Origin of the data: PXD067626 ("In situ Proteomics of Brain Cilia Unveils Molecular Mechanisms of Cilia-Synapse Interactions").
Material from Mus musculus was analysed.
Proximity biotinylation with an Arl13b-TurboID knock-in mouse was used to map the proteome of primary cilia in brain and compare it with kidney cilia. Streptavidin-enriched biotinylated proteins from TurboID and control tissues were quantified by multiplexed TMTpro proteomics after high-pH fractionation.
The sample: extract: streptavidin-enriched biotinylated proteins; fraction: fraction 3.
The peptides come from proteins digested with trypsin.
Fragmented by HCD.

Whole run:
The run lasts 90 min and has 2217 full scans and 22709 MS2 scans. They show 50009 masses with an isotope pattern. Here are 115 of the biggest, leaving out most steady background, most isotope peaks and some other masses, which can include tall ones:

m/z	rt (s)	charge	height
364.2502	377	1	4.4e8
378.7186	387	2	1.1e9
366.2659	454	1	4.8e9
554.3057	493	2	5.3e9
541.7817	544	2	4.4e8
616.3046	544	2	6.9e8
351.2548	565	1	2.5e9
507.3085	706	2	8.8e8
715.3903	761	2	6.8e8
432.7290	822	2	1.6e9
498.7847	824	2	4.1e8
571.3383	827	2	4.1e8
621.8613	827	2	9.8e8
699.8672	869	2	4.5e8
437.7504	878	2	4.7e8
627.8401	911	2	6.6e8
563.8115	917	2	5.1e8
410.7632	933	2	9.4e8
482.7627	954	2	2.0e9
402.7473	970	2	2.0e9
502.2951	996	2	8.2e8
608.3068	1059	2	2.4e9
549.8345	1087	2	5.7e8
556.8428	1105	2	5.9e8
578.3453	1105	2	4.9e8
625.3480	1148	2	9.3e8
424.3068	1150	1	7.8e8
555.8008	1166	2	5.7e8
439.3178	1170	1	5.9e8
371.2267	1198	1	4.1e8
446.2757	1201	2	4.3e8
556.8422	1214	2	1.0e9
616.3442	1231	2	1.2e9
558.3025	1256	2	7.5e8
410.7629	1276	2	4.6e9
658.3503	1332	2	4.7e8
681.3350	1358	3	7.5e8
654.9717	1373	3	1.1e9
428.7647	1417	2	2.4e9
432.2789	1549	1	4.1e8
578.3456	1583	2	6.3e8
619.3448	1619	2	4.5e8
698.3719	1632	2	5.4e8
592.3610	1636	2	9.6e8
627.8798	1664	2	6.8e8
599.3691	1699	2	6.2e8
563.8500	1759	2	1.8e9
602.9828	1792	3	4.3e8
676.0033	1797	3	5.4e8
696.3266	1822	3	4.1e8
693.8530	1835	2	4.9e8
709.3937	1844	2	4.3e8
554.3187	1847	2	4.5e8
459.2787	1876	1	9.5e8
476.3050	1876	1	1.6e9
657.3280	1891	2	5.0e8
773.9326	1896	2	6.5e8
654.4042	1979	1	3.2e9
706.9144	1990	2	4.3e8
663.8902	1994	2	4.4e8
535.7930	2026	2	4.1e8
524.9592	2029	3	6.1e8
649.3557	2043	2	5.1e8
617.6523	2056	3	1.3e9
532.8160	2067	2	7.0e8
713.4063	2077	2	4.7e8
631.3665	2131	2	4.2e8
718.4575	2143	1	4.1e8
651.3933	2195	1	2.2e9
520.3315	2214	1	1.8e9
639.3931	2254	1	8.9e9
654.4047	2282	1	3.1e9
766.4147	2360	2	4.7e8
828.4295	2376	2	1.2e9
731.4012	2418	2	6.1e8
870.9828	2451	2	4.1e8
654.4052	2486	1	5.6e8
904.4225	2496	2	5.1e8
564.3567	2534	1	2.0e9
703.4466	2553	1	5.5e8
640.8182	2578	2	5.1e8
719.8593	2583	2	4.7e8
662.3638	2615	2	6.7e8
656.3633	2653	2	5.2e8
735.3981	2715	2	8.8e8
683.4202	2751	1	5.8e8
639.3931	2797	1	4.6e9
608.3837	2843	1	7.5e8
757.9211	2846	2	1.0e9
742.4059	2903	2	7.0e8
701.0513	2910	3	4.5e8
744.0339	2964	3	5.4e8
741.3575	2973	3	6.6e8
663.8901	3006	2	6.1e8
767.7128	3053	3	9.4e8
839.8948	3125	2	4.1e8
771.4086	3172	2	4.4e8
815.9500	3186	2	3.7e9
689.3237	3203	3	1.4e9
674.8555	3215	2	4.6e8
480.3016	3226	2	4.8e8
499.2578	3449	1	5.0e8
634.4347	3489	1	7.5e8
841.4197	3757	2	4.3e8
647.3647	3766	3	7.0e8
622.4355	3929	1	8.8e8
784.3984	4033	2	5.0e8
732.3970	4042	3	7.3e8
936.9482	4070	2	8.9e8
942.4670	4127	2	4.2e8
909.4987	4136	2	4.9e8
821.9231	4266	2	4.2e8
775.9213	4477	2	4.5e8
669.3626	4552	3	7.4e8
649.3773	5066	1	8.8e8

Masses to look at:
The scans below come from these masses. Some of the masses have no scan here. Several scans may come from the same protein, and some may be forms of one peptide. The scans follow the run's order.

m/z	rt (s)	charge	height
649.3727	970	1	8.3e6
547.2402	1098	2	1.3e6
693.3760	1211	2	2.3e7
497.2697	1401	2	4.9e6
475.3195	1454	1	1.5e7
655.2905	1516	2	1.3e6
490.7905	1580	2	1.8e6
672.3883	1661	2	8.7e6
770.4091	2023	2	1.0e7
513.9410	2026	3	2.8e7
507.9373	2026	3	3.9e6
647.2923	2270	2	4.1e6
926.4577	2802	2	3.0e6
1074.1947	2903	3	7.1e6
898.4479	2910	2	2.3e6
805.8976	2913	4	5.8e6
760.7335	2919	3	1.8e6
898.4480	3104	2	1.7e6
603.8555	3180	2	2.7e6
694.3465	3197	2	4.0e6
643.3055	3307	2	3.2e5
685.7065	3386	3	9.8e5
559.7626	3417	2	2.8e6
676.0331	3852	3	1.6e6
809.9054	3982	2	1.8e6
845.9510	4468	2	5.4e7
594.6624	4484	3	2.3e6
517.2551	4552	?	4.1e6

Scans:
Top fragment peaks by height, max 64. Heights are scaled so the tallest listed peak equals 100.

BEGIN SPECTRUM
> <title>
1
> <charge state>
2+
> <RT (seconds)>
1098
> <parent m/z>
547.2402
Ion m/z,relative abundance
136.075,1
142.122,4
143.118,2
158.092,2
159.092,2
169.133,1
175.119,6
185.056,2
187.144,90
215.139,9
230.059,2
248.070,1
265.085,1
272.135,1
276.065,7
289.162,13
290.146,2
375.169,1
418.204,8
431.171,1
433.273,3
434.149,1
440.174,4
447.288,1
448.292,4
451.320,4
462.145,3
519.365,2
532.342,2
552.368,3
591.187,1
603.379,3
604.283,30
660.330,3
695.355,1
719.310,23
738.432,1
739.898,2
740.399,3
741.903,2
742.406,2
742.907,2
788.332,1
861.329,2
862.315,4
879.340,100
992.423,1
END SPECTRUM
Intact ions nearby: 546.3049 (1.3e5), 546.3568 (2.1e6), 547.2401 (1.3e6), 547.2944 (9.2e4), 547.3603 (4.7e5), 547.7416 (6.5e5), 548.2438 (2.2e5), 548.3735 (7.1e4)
Putative IDs: {"TIC[Carbamidomethyl]DWEGGR": 0.99}
Source protein: Cytoplasmic FMR1-interacting protein 2 (Cyfip2, Q5SQX6)
Fragment matches: 158.092 y1-NH3, 159.092 immonium W, 175.119 y1, 187.144 a2, 215.139 b2, 248.070 internal C[Carbamidomethyl]D-CO, 272.135 y3-NH3, 276.065 internal C[Carbamidomethyl]D, 289.162 y3, 375.169 b3, 418.204 y4, 431.171 y7-H2O++, 440.174 y7++, 462.145 internal C[Carbamidomethyl]DW, 591.187 internal C[Carbamidomethyl]DWE, 604.283 y5, 719.310 y6, 861.329 y7-H2O, 862.315 y7-NH3, 879.340 y7, 992.423 y8

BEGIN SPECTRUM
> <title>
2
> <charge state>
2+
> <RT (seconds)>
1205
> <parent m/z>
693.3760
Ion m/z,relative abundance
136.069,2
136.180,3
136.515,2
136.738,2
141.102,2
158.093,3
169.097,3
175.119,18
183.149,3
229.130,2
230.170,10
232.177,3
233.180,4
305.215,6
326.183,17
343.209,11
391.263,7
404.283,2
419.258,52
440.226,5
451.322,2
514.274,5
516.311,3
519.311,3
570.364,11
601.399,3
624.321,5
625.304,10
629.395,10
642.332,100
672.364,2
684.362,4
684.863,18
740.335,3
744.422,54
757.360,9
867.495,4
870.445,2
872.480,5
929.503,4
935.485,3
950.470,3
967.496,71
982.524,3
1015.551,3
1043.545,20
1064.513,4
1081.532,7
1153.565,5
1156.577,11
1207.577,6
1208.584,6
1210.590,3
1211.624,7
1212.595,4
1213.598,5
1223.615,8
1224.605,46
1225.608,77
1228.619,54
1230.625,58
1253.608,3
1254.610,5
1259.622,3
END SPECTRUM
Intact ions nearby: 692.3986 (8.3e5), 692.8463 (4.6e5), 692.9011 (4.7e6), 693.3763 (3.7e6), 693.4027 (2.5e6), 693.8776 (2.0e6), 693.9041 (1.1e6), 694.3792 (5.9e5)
Putative IDs: {"[TMTpro]-NPIDQGNPAR": 0.99}
Source protein: Protein cornichon homolog 2 (Cnih2, O35089)
Fragment matches: 141.102 internal PA-CO, 158.093 y1-NH3, 169.097 internal PA, 175.119 y1, 229.130 y2-NH3, 305.215 tag ion, 326.183 y3-NH3, 343.209 y3, 391.263 a1, 419.258 b1, 440.226 y4-NH3, 514.274 y5, 516.311 b2, 601.399 a3, 625.304 y6-NH3, 629.395 b3, 642.332 y6, 684.863 prec-NH3++, 740.335 y7-NH3, 744.422 b4, 757.360 y7, 870.445 y8, 872.480 b5, 929.503 b6, 950.470 y9-NH3, 967.496 y9, 1015.551 a7, 1043.545 b7

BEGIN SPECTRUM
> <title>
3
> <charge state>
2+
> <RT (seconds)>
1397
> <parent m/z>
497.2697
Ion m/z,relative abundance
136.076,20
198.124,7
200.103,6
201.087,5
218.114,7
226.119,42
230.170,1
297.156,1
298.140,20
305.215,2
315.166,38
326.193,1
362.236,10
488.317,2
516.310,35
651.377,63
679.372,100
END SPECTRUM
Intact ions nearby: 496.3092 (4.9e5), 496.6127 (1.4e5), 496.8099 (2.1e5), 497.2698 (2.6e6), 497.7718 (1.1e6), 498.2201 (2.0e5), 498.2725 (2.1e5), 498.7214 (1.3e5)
Putative IDs: {"[TMTpro]-GPGYPQA": 0.98}
Source protein: Endophilin-A1 (Sh3gl2, Q62420)
Fragment matches: 136.076 immonium Y, 198.124 internal PQ-CO, 200.103 y2-H2O, 201.087 y2-NH3, 218.114 y2, 226.119 internal PQ, 297.156 y3-H2O, 298.140 y3-NH3, 305.215 tag ion, 315.166 y3, 362.236 b1, 488.317 a3, 516.310 b3, 651.377 a4, 679.372 b4

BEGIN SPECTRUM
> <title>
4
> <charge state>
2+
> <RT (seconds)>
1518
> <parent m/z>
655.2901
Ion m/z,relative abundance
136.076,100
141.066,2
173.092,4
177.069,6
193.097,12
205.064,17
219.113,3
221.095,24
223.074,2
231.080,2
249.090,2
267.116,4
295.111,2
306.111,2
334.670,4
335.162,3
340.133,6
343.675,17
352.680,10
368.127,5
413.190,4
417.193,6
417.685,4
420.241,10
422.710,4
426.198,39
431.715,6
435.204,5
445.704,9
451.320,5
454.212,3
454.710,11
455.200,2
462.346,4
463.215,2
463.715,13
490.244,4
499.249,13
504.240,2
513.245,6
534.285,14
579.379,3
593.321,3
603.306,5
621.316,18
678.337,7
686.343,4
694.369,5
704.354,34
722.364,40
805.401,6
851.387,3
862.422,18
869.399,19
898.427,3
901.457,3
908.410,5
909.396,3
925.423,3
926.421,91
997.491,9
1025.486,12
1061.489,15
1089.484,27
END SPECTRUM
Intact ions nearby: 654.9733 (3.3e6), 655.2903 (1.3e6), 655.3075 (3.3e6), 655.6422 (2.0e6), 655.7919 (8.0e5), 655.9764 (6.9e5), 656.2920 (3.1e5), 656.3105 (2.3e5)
Putative IDs: {"[TMTpro]-DNSTM[Oxidation]GYMA": 0.99}
Source protein: Heat shock protein HSP 90-alpha (Hsp90aa1, P07901)
Fragment matches: 136.076 immonium Y, 177.069 internal M[Oxidation]G-CO, 205.064 internal M[Oxidation]G, 221.095 y2, 231.080 internal TM[Oxidation]-H2O, 249.090 internal TM[Oxidation], 267.116 internal YM-CO, 295.111 internal YM, 306.111 internal TM[Oxidation]G, 368.127 internal M[Oxidation]GY, 420.241 b1, 534.285 b2, 593.321 a3, 603.306 b3-H2O, 621.316 b3, 694.369 a4, 704.354 b4-H2O, 722.364 b4, 805.401 b5-CH4SO, 851.387 b5-H2O, 862.422 b6-CH4SO, 869.399 b5, 898.427 a6, 908.410 b6-H2O, 909.396 b6-NH3, 926.421 b6, 1025.486 b7-CH4SO, 1061.489 a7, 1089.484 b7

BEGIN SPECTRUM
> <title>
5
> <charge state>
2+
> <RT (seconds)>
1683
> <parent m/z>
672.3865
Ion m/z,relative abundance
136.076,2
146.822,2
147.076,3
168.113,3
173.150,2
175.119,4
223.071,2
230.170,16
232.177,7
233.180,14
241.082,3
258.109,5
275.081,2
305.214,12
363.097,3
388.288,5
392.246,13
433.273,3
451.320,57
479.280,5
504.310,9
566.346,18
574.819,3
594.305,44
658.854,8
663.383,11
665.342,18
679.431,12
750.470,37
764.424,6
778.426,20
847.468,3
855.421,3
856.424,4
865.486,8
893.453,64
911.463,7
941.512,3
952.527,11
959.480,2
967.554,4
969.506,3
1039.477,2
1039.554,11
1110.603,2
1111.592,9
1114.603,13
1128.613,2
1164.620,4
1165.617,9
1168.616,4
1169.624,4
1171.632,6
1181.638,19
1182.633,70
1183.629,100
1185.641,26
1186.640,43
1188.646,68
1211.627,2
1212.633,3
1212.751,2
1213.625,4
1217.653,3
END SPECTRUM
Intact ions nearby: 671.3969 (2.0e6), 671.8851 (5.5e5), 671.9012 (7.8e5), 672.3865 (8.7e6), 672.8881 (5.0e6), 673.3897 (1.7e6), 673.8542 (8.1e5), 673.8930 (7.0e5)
Putative IDs: {"[TMTpro]-SSDALDK[TMTpro]": 0.99}
Source protein: Heat shock protein HSP 90-alpha (Hsp90aa1, P07901)
Fragment matches: 305.214 tag ion, 392.246 b1, 451.320 y1, 479.280 b2, 566.346 y2, 594.305 b3, 663.383 prec-H2O++, 665.342 b4, 679.431 y3, 750.470 y4, 778.426 b5, 893.453 b6, 952.527 y6

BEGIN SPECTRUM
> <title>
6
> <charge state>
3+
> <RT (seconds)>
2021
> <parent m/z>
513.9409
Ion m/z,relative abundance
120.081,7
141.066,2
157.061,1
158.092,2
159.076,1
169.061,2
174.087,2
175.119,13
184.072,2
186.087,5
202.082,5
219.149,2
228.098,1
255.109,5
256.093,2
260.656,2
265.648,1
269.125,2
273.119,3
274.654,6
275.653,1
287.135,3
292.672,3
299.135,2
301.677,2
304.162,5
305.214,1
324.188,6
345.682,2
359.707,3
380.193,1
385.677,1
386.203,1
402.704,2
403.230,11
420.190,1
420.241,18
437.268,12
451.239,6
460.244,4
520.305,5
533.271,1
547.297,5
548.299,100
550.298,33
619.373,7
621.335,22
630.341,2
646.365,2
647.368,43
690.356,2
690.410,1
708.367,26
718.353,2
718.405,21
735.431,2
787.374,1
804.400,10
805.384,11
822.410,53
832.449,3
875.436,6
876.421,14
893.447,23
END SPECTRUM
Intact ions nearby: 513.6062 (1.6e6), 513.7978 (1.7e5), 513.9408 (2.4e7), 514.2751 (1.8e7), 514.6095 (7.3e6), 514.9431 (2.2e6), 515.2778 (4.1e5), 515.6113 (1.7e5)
Putative IDs: {"[TMTpro]-DQVANSAFVER": 0.99}
Source protein: Heat shock protein HSP 90-alpha (Hsp90aa1, P07901)
Fragment matches: 120.081 immonium F, 141.066 internal SA-H2O, 158.092 y1-NH3, 159.076 internal SA, 174.087 internal NS-CO, 175.119 y1, 184.072 internal NS-H2O, 186.087 internal AN, 202.082 internal NS, 255.109 internal ANS-H2O, 273.119 internal ANS, 275.653 y4++, 287.135 y2-NH3, 304.162 y2, 305.214 tag ion, 345.682 y6-H2O++, 386.203 y3-NH3, 402.704 y7-H2O++, 403.230 y3, 420.190 internal NSAF, 420.241 b1, 520.305 a2, 533.271 y4-NH3, 548.299 b2, 550.298 y4, 619.373 a3, 621.335 y5, 630.341 b3-NH3, 647.368 b3, 690.356 y6-H2O, 690.410 a4, 708.367 y6, 718.405 b4, 804.400 y7-H2O, 805.384 y7-NH3, 822.410 y7, 832.449 b5, 875.436 y8-H2O, 876.421 y8-NH3, 893.447 y8

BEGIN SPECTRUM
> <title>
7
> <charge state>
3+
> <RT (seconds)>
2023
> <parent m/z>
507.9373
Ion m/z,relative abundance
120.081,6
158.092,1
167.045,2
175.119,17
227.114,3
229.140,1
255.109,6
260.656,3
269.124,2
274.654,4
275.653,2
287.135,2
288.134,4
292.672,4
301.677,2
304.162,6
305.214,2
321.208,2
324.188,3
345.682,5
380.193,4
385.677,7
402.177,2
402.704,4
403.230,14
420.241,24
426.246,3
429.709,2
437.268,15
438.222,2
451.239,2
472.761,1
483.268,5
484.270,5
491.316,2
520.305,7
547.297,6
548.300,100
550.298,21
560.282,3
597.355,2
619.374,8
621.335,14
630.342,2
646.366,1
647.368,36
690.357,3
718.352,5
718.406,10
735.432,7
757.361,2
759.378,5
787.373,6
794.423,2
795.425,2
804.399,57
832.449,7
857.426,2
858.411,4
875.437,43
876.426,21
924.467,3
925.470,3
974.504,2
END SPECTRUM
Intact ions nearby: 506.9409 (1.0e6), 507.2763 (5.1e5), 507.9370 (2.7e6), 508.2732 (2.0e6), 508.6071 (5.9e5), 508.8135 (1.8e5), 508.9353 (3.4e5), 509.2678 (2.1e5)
Against scan 6, this peptide measures about 18.01 Da lighter. Shared peaks include scan 6's b4, b5, y1, y2, y3, y4, y4++ and y5. Shifted by that mass: scan 6's y6 to 690.357, y7 to 804.399, y8 to 875.437.
Putative IDs: {"[TMTpro]-DQVANS[Dehydrated]AFVER": 0.90}
Source protein: Heat shock protein HSP 90-alpha (Hsp90aa1, P07901)
Fragment matches: 120.081 immonium F, 158.092 y1-NH3, 175.119 y1, 255.109 internal ANS[Dehydrated], 275.653 y4++, 287.135 y2-NH3, 288.134 internal S[Dehydrated]AF, 304.162 y2, 305.214 tag ion, 345.682 y6++, 402.177 internal NS[Dehydrated]AF, 402.704 y7++, 403.230 y3, 420.241 b1, 429.709 y8-NH3++, 438.222 y8++, 520.305 a2, 548.300 b2, 550.298 y4, 619.374 a3, 621.335 y5, 630.342 b3-NH3, 647.368 b3, 690.357 y6, 718.406 b4, 787.373 y7-NH3, 804.399 y7, 832.449 b5, 857.426 y8-H2O, 858.411 y8-NH3, 875.437 y8, 974.504 y9

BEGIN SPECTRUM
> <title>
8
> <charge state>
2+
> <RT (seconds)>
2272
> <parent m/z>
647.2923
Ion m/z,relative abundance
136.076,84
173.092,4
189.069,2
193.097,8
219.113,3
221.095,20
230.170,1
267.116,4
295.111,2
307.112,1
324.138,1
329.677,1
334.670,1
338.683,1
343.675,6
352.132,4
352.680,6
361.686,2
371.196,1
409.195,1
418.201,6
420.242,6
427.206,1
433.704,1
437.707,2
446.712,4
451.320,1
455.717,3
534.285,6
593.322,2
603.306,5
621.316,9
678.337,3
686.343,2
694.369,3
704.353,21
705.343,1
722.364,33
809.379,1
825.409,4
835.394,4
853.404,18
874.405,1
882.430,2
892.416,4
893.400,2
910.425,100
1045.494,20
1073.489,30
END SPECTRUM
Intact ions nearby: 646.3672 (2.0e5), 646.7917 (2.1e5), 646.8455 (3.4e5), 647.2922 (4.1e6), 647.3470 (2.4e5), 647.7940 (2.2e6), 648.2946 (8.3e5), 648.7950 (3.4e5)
Compared with scan 4, this peptide measures about 16.00 Da lighter. Recurring here: that scan's b1, b2, b3, b4 and y2. Shifted by that mass: that scan's b5 to 853.404, b6 to 910.425, b7 to 1073.489.
Putative IDs: {"[TMTpro]-DNSTMGYMA": 0.99}
Source protein: Heat shock protein HSP 90-alpha (Hsp90aa1, P07901)
Fragment matches: 136.076 immonium Y, 189.069 internal MG, 221.095 y2, 267.116 internal YM-CO, 295.111 internal YM, 352.132 internal MGY, 420.242 b1, 534.285 b2, 593.322 a3, 603.306 b3-H2O, 621.316 b3, 694.369 a4, 704.353 b4-H2O, 705.343 b4-NH3, 722.364 b4, 825.409 a5, 835.394 b5-H2O, 853.404 b5, 882.430 a6, 892.416 b6-H2O, 893.400 b6-NH3, 910.425 b6, 1045.494 a7, 1073.489 b7

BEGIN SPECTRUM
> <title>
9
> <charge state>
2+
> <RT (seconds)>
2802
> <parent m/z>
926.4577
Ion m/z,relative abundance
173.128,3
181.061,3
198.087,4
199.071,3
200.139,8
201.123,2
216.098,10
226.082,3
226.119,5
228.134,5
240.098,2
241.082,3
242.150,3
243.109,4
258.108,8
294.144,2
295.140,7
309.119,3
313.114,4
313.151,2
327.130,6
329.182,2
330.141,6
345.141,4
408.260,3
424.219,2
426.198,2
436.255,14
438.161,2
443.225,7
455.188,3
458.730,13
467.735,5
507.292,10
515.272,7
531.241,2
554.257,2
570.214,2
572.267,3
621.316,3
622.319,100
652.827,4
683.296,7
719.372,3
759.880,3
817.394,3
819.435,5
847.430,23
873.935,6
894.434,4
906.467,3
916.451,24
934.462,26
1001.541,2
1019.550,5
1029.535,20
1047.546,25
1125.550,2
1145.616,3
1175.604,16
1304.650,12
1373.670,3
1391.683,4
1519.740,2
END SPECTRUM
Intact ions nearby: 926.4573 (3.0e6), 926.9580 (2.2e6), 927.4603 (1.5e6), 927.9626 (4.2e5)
Putative IDs: {"[TMTpro]-MADPQSIQESQNLS": 0.99}
Source protein: Cytoplasmic FMR1-interacting protein 2 (Cyfip2, Q5SQX6) (or a close relative)
Fragment matches: 198.087 internal QS-H2O, 200.139 internal NL-CO, 201.123 y2-H2O, 216.098 internal QS, 226.119 internal PQ, 228.134 internal NL, 240.098 internal QE-H2O, 242.150 internal IQ, 243.109 internal QN, 258.108 internal QE, 295.140 internal PQS-H2O, 313.151 internal PQS, 327.130 internal QES-H2O, 329.182 internal QSI, 330.141 internal SQN, 345.141 internal QES, 408.260 a1, 436.255 b1, 443.225 y4-H2O, 507.292 b2, 531.241 y5-NH3, 622.319 b3, 719.372 b4, 819.435 a5, 847.430 b5, 906.467 a6, 916.451 b6-H2O, 934.462 b6, 1019.550 a7, 1029.535 b7-H2O, 1047.546 b7, 1175.604 b8, 1304.650 b9, 1373.670 b10-H2O, 1391.683 b10, 1519.740 b11

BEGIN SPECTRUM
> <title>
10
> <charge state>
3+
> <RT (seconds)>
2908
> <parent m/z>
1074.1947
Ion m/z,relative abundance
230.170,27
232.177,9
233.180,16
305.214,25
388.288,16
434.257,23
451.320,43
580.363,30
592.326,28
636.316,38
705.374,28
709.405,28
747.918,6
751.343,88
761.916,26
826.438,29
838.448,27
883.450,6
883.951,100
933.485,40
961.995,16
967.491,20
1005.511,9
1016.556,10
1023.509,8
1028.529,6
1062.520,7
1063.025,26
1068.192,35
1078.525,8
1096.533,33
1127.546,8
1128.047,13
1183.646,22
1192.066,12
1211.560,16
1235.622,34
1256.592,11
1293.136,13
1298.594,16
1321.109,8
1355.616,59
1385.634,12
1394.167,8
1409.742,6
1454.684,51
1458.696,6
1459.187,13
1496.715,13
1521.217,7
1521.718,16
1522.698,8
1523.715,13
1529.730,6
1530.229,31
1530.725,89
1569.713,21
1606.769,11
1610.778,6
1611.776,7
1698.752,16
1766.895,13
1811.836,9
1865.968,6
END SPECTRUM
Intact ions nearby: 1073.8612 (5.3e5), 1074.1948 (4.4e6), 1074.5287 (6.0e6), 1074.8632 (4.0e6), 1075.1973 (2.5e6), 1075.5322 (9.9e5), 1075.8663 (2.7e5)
Putative IDs: {"[TMTpro]-ESDDK[TMTpro]PEIEDVGSDEEEEEK[TMTpro]": 0.99}
Source protein: Heat shock protein HSP 90-alpha (Hsp90aa1, P07901)
Fragment matches: 305.214 tag ion, 434.257 b1, 451.320 y1, 580.363 y2, 592.326 b5++, 636.316 b3, 705.374 b7++, 709.405 y3, 751.343 b4, 761.916 b8++, 826.438 b9++, 838.448 y4, 883.951 b10++, 933.485 b11++, 961.995 b12++, 967.491 y5, 1005.511 b13++, 1063.025 b14++, 1068.192 prec-H2O+++, 1078.525 y6-H2O, 1096.533 y6, 1127.546 b15++, 1128.047 b15++ M+1, 1183.646 b5, 1192.066 b16++, 1211.560 y7, 1235.622 y16++, 1256.592 b17++, 1293.136 y17++, 1298.594 y8, 1321.109 b18++, 1355.616 y9, 1385.634 b19++, 1394.167 y19++, 1409.742 b7, 1454.684 y10, 1569.713 y11, 1698.752 y12, 1766.895 b10, 1811.836 y13, 1865.968 b11

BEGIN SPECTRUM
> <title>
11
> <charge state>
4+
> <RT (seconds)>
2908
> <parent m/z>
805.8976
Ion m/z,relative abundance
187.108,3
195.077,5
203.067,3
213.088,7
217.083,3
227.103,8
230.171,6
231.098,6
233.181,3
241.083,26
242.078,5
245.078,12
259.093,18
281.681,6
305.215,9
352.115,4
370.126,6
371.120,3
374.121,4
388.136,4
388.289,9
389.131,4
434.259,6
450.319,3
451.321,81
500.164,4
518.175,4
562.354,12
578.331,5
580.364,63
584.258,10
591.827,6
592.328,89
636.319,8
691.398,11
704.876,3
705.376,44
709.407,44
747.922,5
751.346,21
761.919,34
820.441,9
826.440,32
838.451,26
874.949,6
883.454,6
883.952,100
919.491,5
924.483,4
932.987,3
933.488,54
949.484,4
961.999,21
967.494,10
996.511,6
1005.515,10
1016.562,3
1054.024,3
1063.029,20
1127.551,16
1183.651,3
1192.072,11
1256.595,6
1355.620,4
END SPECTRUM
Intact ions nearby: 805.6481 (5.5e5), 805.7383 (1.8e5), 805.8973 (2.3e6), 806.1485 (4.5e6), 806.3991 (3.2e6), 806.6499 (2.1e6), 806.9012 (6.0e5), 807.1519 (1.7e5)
Same neutral mass as scan 10, in a different charge state and at about the same time. Shared peaks include scan 10's b16++, b17++, y1, y2, y3, y4, y5 and y9.
Putative IDs: {"[TMTpro]-ESDDK[TMTpro]PEIEDVGSDEEEEEK[TMTpro]": 0.99}
Source protein: Heat shock protein HSP 90-alpha (Hsp90aa1, P07901)
Fragment matches: 203.067 internal SD, 217.083 internal ED-CO, 227.103 internal PE, 231.098 internal EE-CO, 241.083 internal EE-H2O, 245.078 internal ED, 259.093 internal EE, 281.681 y2-H2O++, 305.215 tag ion, 370.126 internal EEE-H2O, 374.121 internal DEE, 388.136 internal EEE, 389.131 internal GSDE, 434.259 b1, 451.321 y1, 562.354 y2-H2O, 580.364 y2, 584.258 internal PEIED, 592.328 b5++, 636.319 b3, 691.398 y3-H2O, 705.376 b7++, 709.407 y3, 751.346 b4, 761.919 b8++, 820.441 y4-H2O, 826.440 b9++, 838.451 y4, 874.949 b10-H2O++, 883.952 b10++, 924.483 b11-H2O++, 933.488 b11++, 949.484 y5-H2O, 961.999 b12++, 967.494 y5, 996.511 b13-H2O++, 1005.515 b13++, 1054.024 b14-H2O++, 1063.029 b14++, 1127.551 b15++, 1183.651 b5, 1192.072 b16++, 1256.595 b17++, 1355.620 y9

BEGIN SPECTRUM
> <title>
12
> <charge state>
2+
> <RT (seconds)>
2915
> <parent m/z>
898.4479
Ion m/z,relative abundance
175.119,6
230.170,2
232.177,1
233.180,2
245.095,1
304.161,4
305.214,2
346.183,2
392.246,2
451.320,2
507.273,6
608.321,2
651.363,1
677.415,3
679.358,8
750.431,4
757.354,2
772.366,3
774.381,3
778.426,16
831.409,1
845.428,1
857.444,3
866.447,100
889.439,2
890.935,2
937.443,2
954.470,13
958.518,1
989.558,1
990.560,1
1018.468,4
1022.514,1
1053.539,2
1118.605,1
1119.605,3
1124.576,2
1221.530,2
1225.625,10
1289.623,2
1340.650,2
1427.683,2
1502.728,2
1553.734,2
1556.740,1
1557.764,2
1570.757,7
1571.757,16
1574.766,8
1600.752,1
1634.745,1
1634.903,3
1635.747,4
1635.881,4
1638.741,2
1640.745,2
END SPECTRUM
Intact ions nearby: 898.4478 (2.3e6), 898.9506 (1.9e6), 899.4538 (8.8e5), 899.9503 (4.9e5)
Putative IDs: {"[TMTpro]-SDTAVPM[Oxidation]PLMEER": 0.99}
Source protein: Queuosine 5'-phosphate N-glycosylase/hydrolase (QNG1, G3X8U3)
Fragment matches: 175.119 y1, 304.161 y2, 305.214 tag ion, 392.246 b1, 507.273 b2, 608.321 b3, 651.363 a4, 679.358 b4, 750.431 a5, 757.354 y6-NH3, 774.381 y6, 778.426 b5, 866.447 prec-CH4SO++, 889.439 prec-H2O++, 954.470 y8-CH4SO, 958.518 b7-CH4SO, 1018.468 y8, 1022.514 b7, 1053.539 y9-CH4SO, 1124.576 y10-CH4SO, 1225.625 y11-CH4SO, 1289.623 y11, 1340.650 y12-CH4SO

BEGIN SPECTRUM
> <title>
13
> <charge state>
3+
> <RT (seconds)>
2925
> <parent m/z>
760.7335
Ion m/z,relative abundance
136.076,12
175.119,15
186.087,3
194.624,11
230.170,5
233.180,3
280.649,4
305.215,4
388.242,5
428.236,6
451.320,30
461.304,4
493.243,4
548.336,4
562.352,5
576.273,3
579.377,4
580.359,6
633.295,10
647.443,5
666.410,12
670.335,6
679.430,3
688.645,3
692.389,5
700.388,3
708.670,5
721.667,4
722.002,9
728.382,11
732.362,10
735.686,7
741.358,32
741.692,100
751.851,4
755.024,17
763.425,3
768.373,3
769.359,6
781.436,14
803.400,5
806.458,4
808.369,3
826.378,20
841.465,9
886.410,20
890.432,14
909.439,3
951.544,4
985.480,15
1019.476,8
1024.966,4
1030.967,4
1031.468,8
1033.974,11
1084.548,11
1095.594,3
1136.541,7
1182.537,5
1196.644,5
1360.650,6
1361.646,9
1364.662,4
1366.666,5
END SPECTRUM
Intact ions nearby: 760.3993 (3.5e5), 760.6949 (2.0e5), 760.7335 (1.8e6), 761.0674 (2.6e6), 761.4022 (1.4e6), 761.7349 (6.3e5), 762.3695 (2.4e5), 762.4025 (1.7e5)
Putative IDs: {"[TMTpro]-YSN[Deamidated]SEVVTGSGLDSQK[TMTpro]": 0.95}
Source protein: Cytoplasmic FMR1-interacting protein 2 (Cyfip2, Q5SQX6)
Fragment matches: 136.076 immonium Y, 305.215 tag ion, 451.320 y1, 562.352 y2-NH3, 579.377 y2, 666.410 y3, 670.335 b3, 763.425 y4-H2O, 781.436 y4, 886.410 b5, 951.544 y6, 985.480 b6, 1084.548 b7, 1095.594 y8, 1196.644 y9

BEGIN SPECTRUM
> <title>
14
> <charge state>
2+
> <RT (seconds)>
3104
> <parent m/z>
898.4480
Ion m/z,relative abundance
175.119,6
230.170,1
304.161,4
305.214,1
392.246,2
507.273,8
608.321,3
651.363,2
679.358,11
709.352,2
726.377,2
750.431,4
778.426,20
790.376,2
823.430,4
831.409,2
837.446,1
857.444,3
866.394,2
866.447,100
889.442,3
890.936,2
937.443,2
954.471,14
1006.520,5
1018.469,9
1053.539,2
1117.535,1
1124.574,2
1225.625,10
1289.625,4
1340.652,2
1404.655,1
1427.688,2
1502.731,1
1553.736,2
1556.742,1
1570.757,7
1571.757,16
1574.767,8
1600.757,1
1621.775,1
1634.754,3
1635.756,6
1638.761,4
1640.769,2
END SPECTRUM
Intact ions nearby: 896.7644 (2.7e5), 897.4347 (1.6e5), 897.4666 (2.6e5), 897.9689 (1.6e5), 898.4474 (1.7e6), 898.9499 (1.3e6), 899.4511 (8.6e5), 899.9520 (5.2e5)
Same precursor as scan 12, but 3 min later. A modification may sit on another residue here, which would move the fragments between the two sites. The peaks in common include that scan's b2, b3, b4, b5, y1, y2, y8 and y11.
Putative IDs: {"[TMTpro]-SDTAVPMPLM[Oxidation]EER": 0.99}
Source protein: Queuosine 5'-phosphate N-glycosylase/hydrolase (QNG1, G3X8U3)
Fragment matches: 175.119 y1, 304.161 y2, 305.214 tag ion, 392.246 b1, 507.273 b2, 608.321 b3, 651.363 a4, 679.358 b4, 726.377 y6-CH4SO, 750.431 a5, 778.426 b5, 790.376 y6, 866.447 prec-CH4SO++, 889.442 prec-H2O++, 954.471 y8-CH4SO, 1006.520 b7, 1018.469 y8, 1053.539 y9-CH4SO, 1117.535 y9, 1124.574 y10-CH4SO, 1225.625 y11-CH4SO, 1289.625 y11, 1340.652 y12-CH4SO, 1404.655 y12, 1621.775 b12

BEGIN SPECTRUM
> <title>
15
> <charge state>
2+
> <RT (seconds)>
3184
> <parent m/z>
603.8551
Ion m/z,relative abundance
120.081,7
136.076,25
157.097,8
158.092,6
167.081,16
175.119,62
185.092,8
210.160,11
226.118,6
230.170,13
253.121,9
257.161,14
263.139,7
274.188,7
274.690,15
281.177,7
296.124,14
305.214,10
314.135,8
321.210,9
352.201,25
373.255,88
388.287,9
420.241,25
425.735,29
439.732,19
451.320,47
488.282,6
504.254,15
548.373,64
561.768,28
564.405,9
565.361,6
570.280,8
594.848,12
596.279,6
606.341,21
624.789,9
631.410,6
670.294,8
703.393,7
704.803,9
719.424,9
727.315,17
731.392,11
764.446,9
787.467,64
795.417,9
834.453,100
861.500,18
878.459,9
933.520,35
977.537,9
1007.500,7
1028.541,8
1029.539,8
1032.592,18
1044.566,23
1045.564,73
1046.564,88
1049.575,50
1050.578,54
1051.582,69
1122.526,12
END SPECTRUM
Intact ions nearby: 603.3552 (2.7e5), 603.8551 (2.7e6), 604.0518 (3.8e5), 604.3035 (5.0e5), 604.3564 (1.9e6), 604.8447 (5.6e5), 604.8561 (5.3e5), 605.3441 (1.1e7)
Putative IDs: {"[TMTpro]-DSVLDVVR": 0.99}
Source protein: Tubulin beta-4B chain (Tubb4b, P68372) (or a close relative)
Fragment matches: 158.092 y1-NH3, 175.119 y1, 257.161 y2-NH3, 274.188 y2, 305.214 tag ion, 373.255 y3, 420.241 b1, 488.282 y4, 594.848 prec-H2O++, 606.341 b3, 719.424 b4, 787.467 y7, 834.453 b5, 933.520 b6, 1032.592 b7

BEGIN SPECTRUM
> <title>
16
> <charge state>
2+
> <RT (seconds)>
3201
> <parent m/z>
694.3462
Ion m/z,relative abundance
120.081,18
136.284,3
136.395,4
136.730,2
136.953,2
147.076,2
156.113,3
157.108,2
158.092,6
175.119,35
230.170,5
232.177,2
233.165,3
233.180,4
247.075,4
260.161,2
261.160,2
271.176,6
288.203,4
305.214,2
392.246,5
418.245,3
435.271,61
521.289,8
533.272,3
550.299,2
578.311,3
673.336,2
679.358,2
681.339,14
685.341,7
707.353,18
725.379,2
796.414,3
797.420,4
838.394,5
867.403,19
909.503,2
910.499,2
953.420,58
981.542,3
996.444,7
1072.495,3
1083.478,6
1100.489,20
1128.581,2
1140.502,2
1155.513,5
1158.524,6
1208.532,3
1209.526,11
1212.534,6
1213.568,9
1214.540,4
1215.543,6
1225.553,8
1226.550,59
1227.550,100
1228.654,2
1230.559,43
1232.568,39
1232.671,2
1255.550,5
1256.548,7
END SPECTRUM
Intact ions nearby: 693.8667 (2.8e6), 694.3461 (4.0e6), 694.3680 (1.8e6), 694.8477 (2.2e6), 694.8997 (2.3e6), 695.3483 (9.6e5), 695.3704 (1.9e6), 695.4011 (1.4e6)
Putative IDs: {"[TMTpro]-SEGEMDFLR": 0.99}
Source protein: Eukaryotic translation initiation factor 3 subunit L (Eif3l, Q8QZY1)
Fragment matches: 120.081 immonium F, 157.108 y1-H2O, 158.092 y1-NH3, 175.119 y1, 233.165 internal FL-CO, 247.075 internal MD, 261.160 internal FL, 271.176 y2-NH3, 288.203 y2, 305.214 tag ion, 392.246 b1, 418.245 y3-NH3, 435.271 y3, 521.289 b2, 533.272 y4-NH3, 550.299 y4, 578.311 b3, 679.358 a4, 681.339 y5, 685.341 prec-H2O++, 707.353 b4, 838.394 b5, 867.403 y7, 953.420 b6, 996.444 y8, 1072.495 a7, 1100.489 b7, 1213.568 b8

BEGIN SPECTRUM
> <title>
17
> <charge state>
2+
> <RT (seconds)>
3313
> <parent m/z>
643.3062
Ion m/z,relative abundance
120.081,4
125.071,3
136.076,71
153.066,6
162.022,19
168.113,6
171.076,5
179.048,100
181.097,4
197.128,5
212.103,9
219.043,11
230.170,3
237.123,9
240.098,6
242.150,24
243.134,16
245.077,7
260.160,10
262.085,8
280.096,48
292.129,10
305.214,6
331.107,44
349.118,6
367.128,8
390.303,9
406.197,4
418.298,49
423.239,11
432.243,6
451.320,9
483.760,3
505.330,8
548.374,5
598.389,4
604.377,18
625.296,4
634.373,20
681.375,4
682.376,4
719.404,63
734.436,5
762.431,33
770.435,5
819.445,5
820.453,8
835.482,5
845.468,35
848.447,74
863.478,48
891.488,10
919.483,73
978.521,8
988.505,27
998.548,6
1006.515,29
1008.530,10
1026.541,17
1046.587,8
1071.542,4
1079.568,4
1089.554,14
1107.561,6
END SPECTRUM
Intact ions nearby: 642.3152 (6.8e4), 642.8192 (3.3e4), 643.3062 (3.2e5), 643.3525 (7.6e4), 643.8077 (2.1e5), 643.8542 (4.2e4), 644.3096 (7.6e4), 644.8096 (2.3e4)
Putative IDs: {"[TMTpro]-LWDEASTC[Carbamidomethyl]": 0.99}
Source protein: Cell division cycle protein 23 homolog (Cdc23, G3X8W7)
Fragment matches: 179.048 y1, 245.077 internal DE, 262.085 y2-H2O, 280.096 y2, 305.214 tag ion, 349.118 y3-H2O, 367.128 y3, 390.303 a1, 418.298 b1, 604.377 b2, 719.404 b3, 820.453 a4, 848.447 b4, 891.488 a5, 919.483 b5, 978.521 a6, 988.505 b6-H2O, 1006.515 b6, 1079.568 a7, 1089.554 b7-H2O, 1107.561 b7

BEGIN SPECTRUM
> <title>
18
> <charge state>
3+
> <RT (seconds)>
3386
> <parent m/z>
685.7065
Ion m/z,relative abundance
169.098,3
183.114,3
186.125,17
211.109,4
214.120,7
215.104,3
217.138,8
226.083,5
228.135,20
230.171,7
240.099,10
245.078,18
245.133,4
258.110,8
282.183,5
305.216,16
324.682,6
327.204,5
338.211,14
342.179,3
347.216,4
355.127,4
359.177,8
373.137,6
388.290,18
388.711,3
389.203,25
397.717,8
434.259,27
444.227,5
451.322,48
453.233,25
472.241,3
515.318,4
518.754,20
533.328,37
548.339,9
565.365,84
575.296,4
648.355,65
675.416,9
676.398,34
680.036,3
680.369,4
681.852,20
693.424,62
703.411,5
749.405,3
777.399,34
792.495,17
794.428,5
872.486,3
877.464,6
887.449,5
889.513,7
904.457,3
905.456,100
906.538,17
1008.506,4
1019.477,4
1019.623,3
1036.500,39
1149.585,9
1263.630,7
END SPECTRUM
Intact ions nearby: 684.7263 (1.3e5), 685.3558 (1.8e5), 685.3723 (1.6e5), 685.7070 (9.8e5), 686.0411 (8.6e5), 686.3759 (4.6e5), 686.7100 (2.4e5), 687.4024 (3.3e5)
Putative IDs: {"[TMTpro]-EVDEQMLNVQNK[TMTpro]": 0.99}
Source protein: Tubulin beta-4B chain (Tubb4b, P68372) (or a close relative)
Fragment matches: 186.125 internal NV-CO, 214.120 internal NV, 215.104 internal VD, 217.138 internal ML-CO, 228.135 internal LN, 240.099 internal EQ-H2O, 245.078 internal DE, 245.133 internal ML, 258.110 internal EQ, 305.216 tag ion, 327.204 internal LNV, 342.179 internal NVQ, 347.216 y3++, 355.127 internal DEQ-H2O, 359.177 internal MLN, 373.137 internal DEQ, 434.259 b1, 451.322 y1, 515.318 b2-H2O, 533.328 b2, 548.339 y2-NH3, 565.365 y2, 648.355 b3, 675.416 y3-H2O, 676.398 y3-NH3, 680.036 prec-NH3+++, 680.369 prec-NH3+++ M+1, 693.424 y3, 749.405 a4, 777.399 b4, 792.495 y4, 877.464 a5, 887.449 b5-H2O, 889.513 y5-NH3, 905.456 b5, 906.538 y5, 1008.506 a6, 1019.477 b6-NH3, 1019.623 y6, 1036.500 b6, 1149.585 b7, 1263.630 b8

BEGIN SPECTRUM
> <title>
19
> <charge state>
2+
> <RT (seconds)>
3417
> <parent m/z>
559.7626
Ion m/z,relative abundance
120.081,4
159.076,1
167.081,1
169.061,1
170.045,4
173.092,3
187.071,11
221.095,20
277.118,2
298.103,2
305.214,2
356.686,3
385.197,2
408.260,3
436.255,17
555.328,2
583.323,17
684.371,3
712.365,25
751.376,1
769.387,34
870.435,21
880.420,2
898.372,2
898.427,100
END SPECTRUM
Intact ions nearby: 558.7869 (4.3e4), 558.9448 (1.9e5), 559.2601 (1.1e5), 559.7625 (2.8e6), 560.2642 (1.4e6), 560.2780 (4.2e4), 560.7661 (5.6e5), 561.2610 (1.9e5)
Putative IDs: {"[TMTpro]-MFEGEMA": 0.98}
Source protein: Fructosamine-3-kinase (Fn3k, Q9ER35) (or a close relative)
Fragment matches: 120.081 immonium F, 159.076 internal EG-CO, 169.061 internal EG-H2O, 187.071 internal EG, 221.095 y2, 277.118 internal FE, 305.214 tag ion, 408.260 a1, 436.255 b1, 555.328 a2, 583.323 b2, 684.371 a3, 712.365 b3, 751.376 b4-H2O, 769.387 b4, 870.435 a5, 880.420 b5-H2O, 898.427 b5

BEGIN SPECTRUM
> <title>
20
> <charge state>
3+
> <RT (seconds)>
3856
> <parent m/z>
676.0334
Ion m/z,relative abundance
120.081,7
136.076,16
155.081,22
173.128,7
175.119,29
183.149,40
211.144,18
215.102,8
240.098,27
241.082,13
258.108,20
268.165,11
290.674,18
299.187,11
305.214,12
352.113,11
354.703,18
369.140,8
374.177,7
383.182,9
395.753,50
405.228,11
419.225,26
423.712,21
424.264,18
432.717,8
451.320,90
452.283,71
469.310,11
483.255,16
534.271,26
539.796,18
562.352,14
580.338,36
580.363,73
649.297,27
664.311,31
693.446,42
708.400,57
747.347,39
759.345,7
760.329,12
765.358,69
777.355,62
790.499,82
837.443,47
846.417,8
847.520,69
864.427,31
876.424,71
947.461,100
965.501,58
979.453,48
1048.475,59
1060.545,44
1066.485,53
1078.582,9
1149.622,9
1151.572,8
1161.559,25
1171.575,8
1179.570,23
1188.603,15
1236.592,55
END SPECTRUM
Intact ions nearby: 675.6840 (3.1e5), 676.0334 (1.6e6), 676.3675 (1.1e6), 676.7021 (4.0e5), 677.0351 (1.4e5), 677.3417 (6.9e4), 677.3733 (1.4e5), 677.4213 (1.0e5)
Putative IDs: {"[TMTpro]-DDETVDSLGPLEK[TMTpro]": 0.99}
Source protein: Cell division cycle protein 23 homolog (Cdc23, G3X8W7)
Fragment matches: 155.081 internal GP, 183.149 internal PL-CO, 211.144 internal PL, 215.102 internal VD, 268.165 internal LGP, 305.214 tag ion, 395.753 y4++, 424.264 y5++, 451.320 y1, 562.352 y2-H2O, 580.363 y2, 664.311 b3, 693.446 y3, 747.347 b4-H2O, 765.358 b4, 790.499 y4, 846.417 b5-H2O, 847.520 y5, 864.427 b5, 979.453 b6, 1048.475 b7-H2O, 1066.485 b7, 1151.572 a8, 1161.559 b8-H2O, 1179.570 b8, 1236.592 b9

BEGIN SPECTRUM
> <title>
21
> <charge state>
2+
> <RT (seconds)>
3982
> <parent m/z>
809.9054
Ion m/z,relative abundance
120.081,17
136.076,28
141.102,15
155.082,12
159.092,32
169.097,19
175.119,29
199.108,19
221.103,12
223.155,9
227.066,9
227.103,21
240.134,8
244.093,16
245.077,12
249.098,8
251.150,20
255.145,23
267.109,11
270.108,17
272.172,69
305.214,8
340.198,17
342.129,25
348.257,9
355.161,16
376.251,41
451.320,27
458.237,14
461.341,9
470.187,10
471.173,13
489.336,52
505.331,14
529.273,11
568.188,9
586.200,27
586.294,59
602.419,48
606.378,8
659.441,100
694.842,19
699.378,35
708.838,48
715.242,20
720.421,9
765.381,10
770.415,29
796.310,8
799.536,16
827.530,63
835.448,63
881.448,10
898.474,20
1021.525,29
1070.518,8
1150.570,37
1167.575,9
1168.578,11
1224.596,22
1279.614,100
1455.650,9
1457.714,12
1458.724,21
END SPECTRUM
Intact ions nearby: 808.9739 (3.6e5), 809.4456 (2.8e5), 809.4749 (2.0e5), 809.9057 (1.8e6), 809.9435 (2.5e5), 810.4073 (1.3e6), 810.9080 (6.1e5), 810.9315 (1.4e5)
Putative IDs: {"[TMTpro]-SLTNDWEEHLA": 0.99}
Source protein: Heat shock protein HSP 90-alpha (Hsp90aa1, P07901)
Fragment matches: 159.092 immonium W, 305.214 tag ion, 340.198 y3, 505.331 b2, 606.378 b3, 708.838 b9++, 720.421 b4, 765.381 b10++, 835.448 b5, 1021.525 b6, 1150.570 b7, 1279.614 b8

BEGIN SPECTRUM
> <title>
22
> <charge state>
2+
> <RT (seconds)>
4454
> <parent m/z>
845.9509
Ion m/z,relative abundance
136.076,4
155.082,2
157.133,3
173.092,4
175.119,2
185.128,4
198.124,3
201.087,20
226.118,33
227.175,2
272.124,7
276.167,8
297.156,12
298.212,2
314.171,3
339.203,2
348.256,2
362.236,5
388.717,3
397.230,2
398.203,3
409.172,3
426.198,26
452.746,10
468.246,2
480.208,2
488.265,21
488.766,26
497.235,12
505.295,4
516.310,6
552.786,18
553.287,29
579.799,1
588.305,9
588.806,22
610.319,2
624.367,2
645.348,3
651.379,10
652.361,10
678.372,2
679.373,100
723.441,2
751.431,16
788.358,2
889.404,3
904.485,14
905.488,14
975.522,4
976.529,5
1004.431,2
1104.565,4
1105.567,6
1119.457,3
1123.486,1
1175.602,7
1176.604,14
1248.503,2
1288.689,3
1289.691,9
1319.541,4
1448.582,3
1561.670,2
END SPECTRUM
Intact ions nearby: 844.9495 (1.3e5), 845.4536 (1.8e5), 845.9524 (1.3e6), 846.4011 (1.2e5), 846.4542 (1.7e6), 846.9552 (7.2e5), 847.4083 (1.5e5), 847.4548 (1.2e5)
Compared with scan 3, this peptide measures about 697.36 Da heavier. Shared peaks include that scan's b1, b3 and b4.
Putative IDs: {"[TMTpro]-GPGYPQAEALLAEA": 0.99}
Source protein: Endophilin-A1 (Sh3gl2, Q62420)
Fragment matches: 136.076 immonium Y, 201.087 y2-H2O, 272.124 y3-H2O, 297.156 internal PQA, 298.212 internal ALL, 314.171 internal EAL, 362.236 b1, 426.198 internal PQAE, 497.235 internal PQAEA, 516.310 b3, 610.319 internal PQAEAL, 651.379 a4, 679.373 b4, 904.485 b6, 905.488 b6 M+1, 975.522 b7, 1104.565 b8, 1175.602 b9, 1288.689 b10

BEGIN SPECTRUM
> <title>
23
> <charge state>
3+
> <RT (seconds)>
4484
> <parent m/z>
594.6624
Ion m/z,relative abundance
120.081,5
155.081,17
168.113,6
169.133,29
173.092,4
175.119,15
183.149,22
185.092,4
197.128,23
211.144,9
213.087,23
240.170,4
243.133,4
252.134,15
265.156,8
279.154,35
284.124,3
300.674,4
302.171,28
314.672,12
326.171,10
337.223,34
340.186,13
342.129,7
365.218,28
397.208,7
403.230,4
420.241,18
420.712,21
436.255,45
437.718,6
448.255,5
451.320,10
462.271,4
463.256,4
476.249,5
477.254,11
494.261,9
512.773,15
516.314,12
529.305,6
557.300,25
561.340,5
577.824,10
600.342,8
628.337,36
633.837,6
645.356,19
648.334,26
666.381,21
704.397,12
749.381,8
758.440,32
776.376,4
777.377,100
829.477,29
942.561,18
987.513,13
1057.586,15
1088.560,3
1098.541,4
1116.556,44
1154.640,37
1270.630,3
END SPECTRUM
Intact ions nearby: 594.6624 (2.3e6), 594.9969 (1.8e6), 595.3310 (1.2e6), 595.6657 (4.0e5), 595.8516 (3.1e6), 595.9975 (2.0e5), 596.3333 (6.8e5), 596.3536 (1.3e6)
Putative IDs: {"[TMTpro]-DHAPDLALELIDR": 0.99}
Source protein: 1-phosphatidylinositol 4,5-bisphosphate phosphodiesterase delta-4 (Plcd4, Q8K3R3)
Fragment matches: 175.119 y1, 279.154 b2++, 284.124 internal APD, 314.672 b3++, 326.171 internal PDL, 397.208 internal APDL, 403.230 y3, 420.241 b1, 420.712 b5++, 477.254 b6++, 512.773 b7++, 516.314 y4, 557.300 b2, 577.824 y10++, 600.342 a3, 628.337 b3, 633.837 b9++, 645.356 y5, 758.440 y6, 829.477 y7, 942.561 y8, 1057.586 y9, 1154.640 y10

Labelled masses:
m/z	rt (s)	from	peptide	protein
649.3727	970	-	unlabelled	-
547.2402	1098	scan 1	TIC[Carbamidomethyl]DWEGGR	Cyfip2
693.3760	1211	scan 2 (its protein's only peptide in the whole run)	[TMTpro]-NPIDQGNPAR	Cnih2 (rests on one peptide)
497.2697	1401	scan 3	[TMTpro]-GPGYPQA	Sh3gl2
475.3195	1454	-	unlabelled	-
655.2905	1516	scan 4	[TMTpro]-DNSTM[Oxidation]GYMA	Hsp90aa1
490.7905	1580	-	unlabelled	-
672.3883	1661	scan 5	[TMTpro]-SSDALDK[TMTpro]	Hsp90aa1
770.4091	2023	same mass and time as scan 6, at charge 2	[TMTpro]-DQVANSAFVER	Hsp90aa1
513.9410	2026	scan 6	[TMTpro]-DQVANSAFVER	Hsp90aa1
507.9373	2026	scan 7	[TMTpro]-DQVANS[Dehydrated]AFVER	Hsp90aa1
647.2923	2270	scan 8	[TMTpro]-DNSTMGYMA	Hsp90aa1
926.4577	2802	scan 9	[TMTpro]-MADPQSIQESQNLS	Cyfip2 (or a close relative)
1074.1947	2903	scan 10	[TMTpro]-ESDDK[TMTpro]PEIEDVGSDEEEEEK[TMTpro]	Hsp90aa1
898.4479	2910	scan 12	[TMTpro]-SDTAVPM[Oxidation]PLMEER	QNG1
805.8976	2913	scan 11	[TMTpro]-ESDDK[TMTpro]PEIEDVGSDEEEEEK[TMTpro]	Hsp90aa1
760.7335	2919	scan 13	[TMTpro]-YSN[Deamidated]SEVVTGSGLDSQK[TMTpro]	Cyfip2
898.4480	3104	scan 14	[TMTpro]-SDTAVPMPLM[Oxidation]EER	QNG1
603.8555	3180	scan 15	[TMTpro]-DSVLDVVR	Tubb4b (or a close relative)
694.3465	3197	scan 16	[TMTpro]-SEGEMDFLR	Eif3l
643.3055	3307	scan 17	[TMTpro]-LWDEASTC[Carbamidomethyl]	Cdc23
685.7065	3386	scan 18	[TMTpro]-EVDEQMLNVQNK[TMTpro]	Tubb4b (or a close relative)
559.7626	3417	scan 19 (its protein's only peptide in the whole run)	[TMTpro]-MFEGEMA	Fn3k (or a close relative) (rests on one peptide)
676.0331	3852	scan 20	[TMTpro]-DDETVDSLGPLEK[TMTpro]	Cdc23
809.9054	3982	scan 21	[TMTpro]-SLTNDWEEHLA	Hsp90aa1
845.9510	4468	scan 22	[TMTpro]-GPGYPQAEALLAEA	Sh3gl2
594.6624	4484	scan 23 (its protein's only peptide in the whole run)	[TMTpro]-DHAPDLALELIDR	Plcd4 (rests on one peptide)
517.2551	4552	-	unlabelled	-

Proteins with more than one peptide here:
- Scans 1, 9 and 13: 3 peptides of Cytoplasmic FMR1-interacting protein 2 (Cyfip2, Q5SQX6). These scans cover residues 198-211, 366-381 and 516-524 of its 1253 residues. 1 of the peptides could also come from a close relative.
- Scans 3 and 22: 2 peptides of Endophilin-A1 (Sh3gl2, Q62420). These scans cover residues 83-96 of its 352 residues.
- Scans 4, 5, 6, 7, 8, 10, 11 and 21: 5 peptides of Heat shock protein HSP 90-alpha (Hsp90aa1, P07901). These scans cover residues 52-58, 251-270, 316-326, 501-511 and 622-630 of its 733 residues.
- Scans 15 and 18: 2 peptides of Tubulin beta-4B chain (Tubb4b, P68372). These scans cover residues 114-121 and 325-336 of its 445 residues. Each could also come from a close relative.
- Scans 17 and 20: 2 peptides of Cell division cycle protein 23 homolog (Cdc23, G3X8W7). These scans cover residues 131-143 and 525-532 of its 571 residues.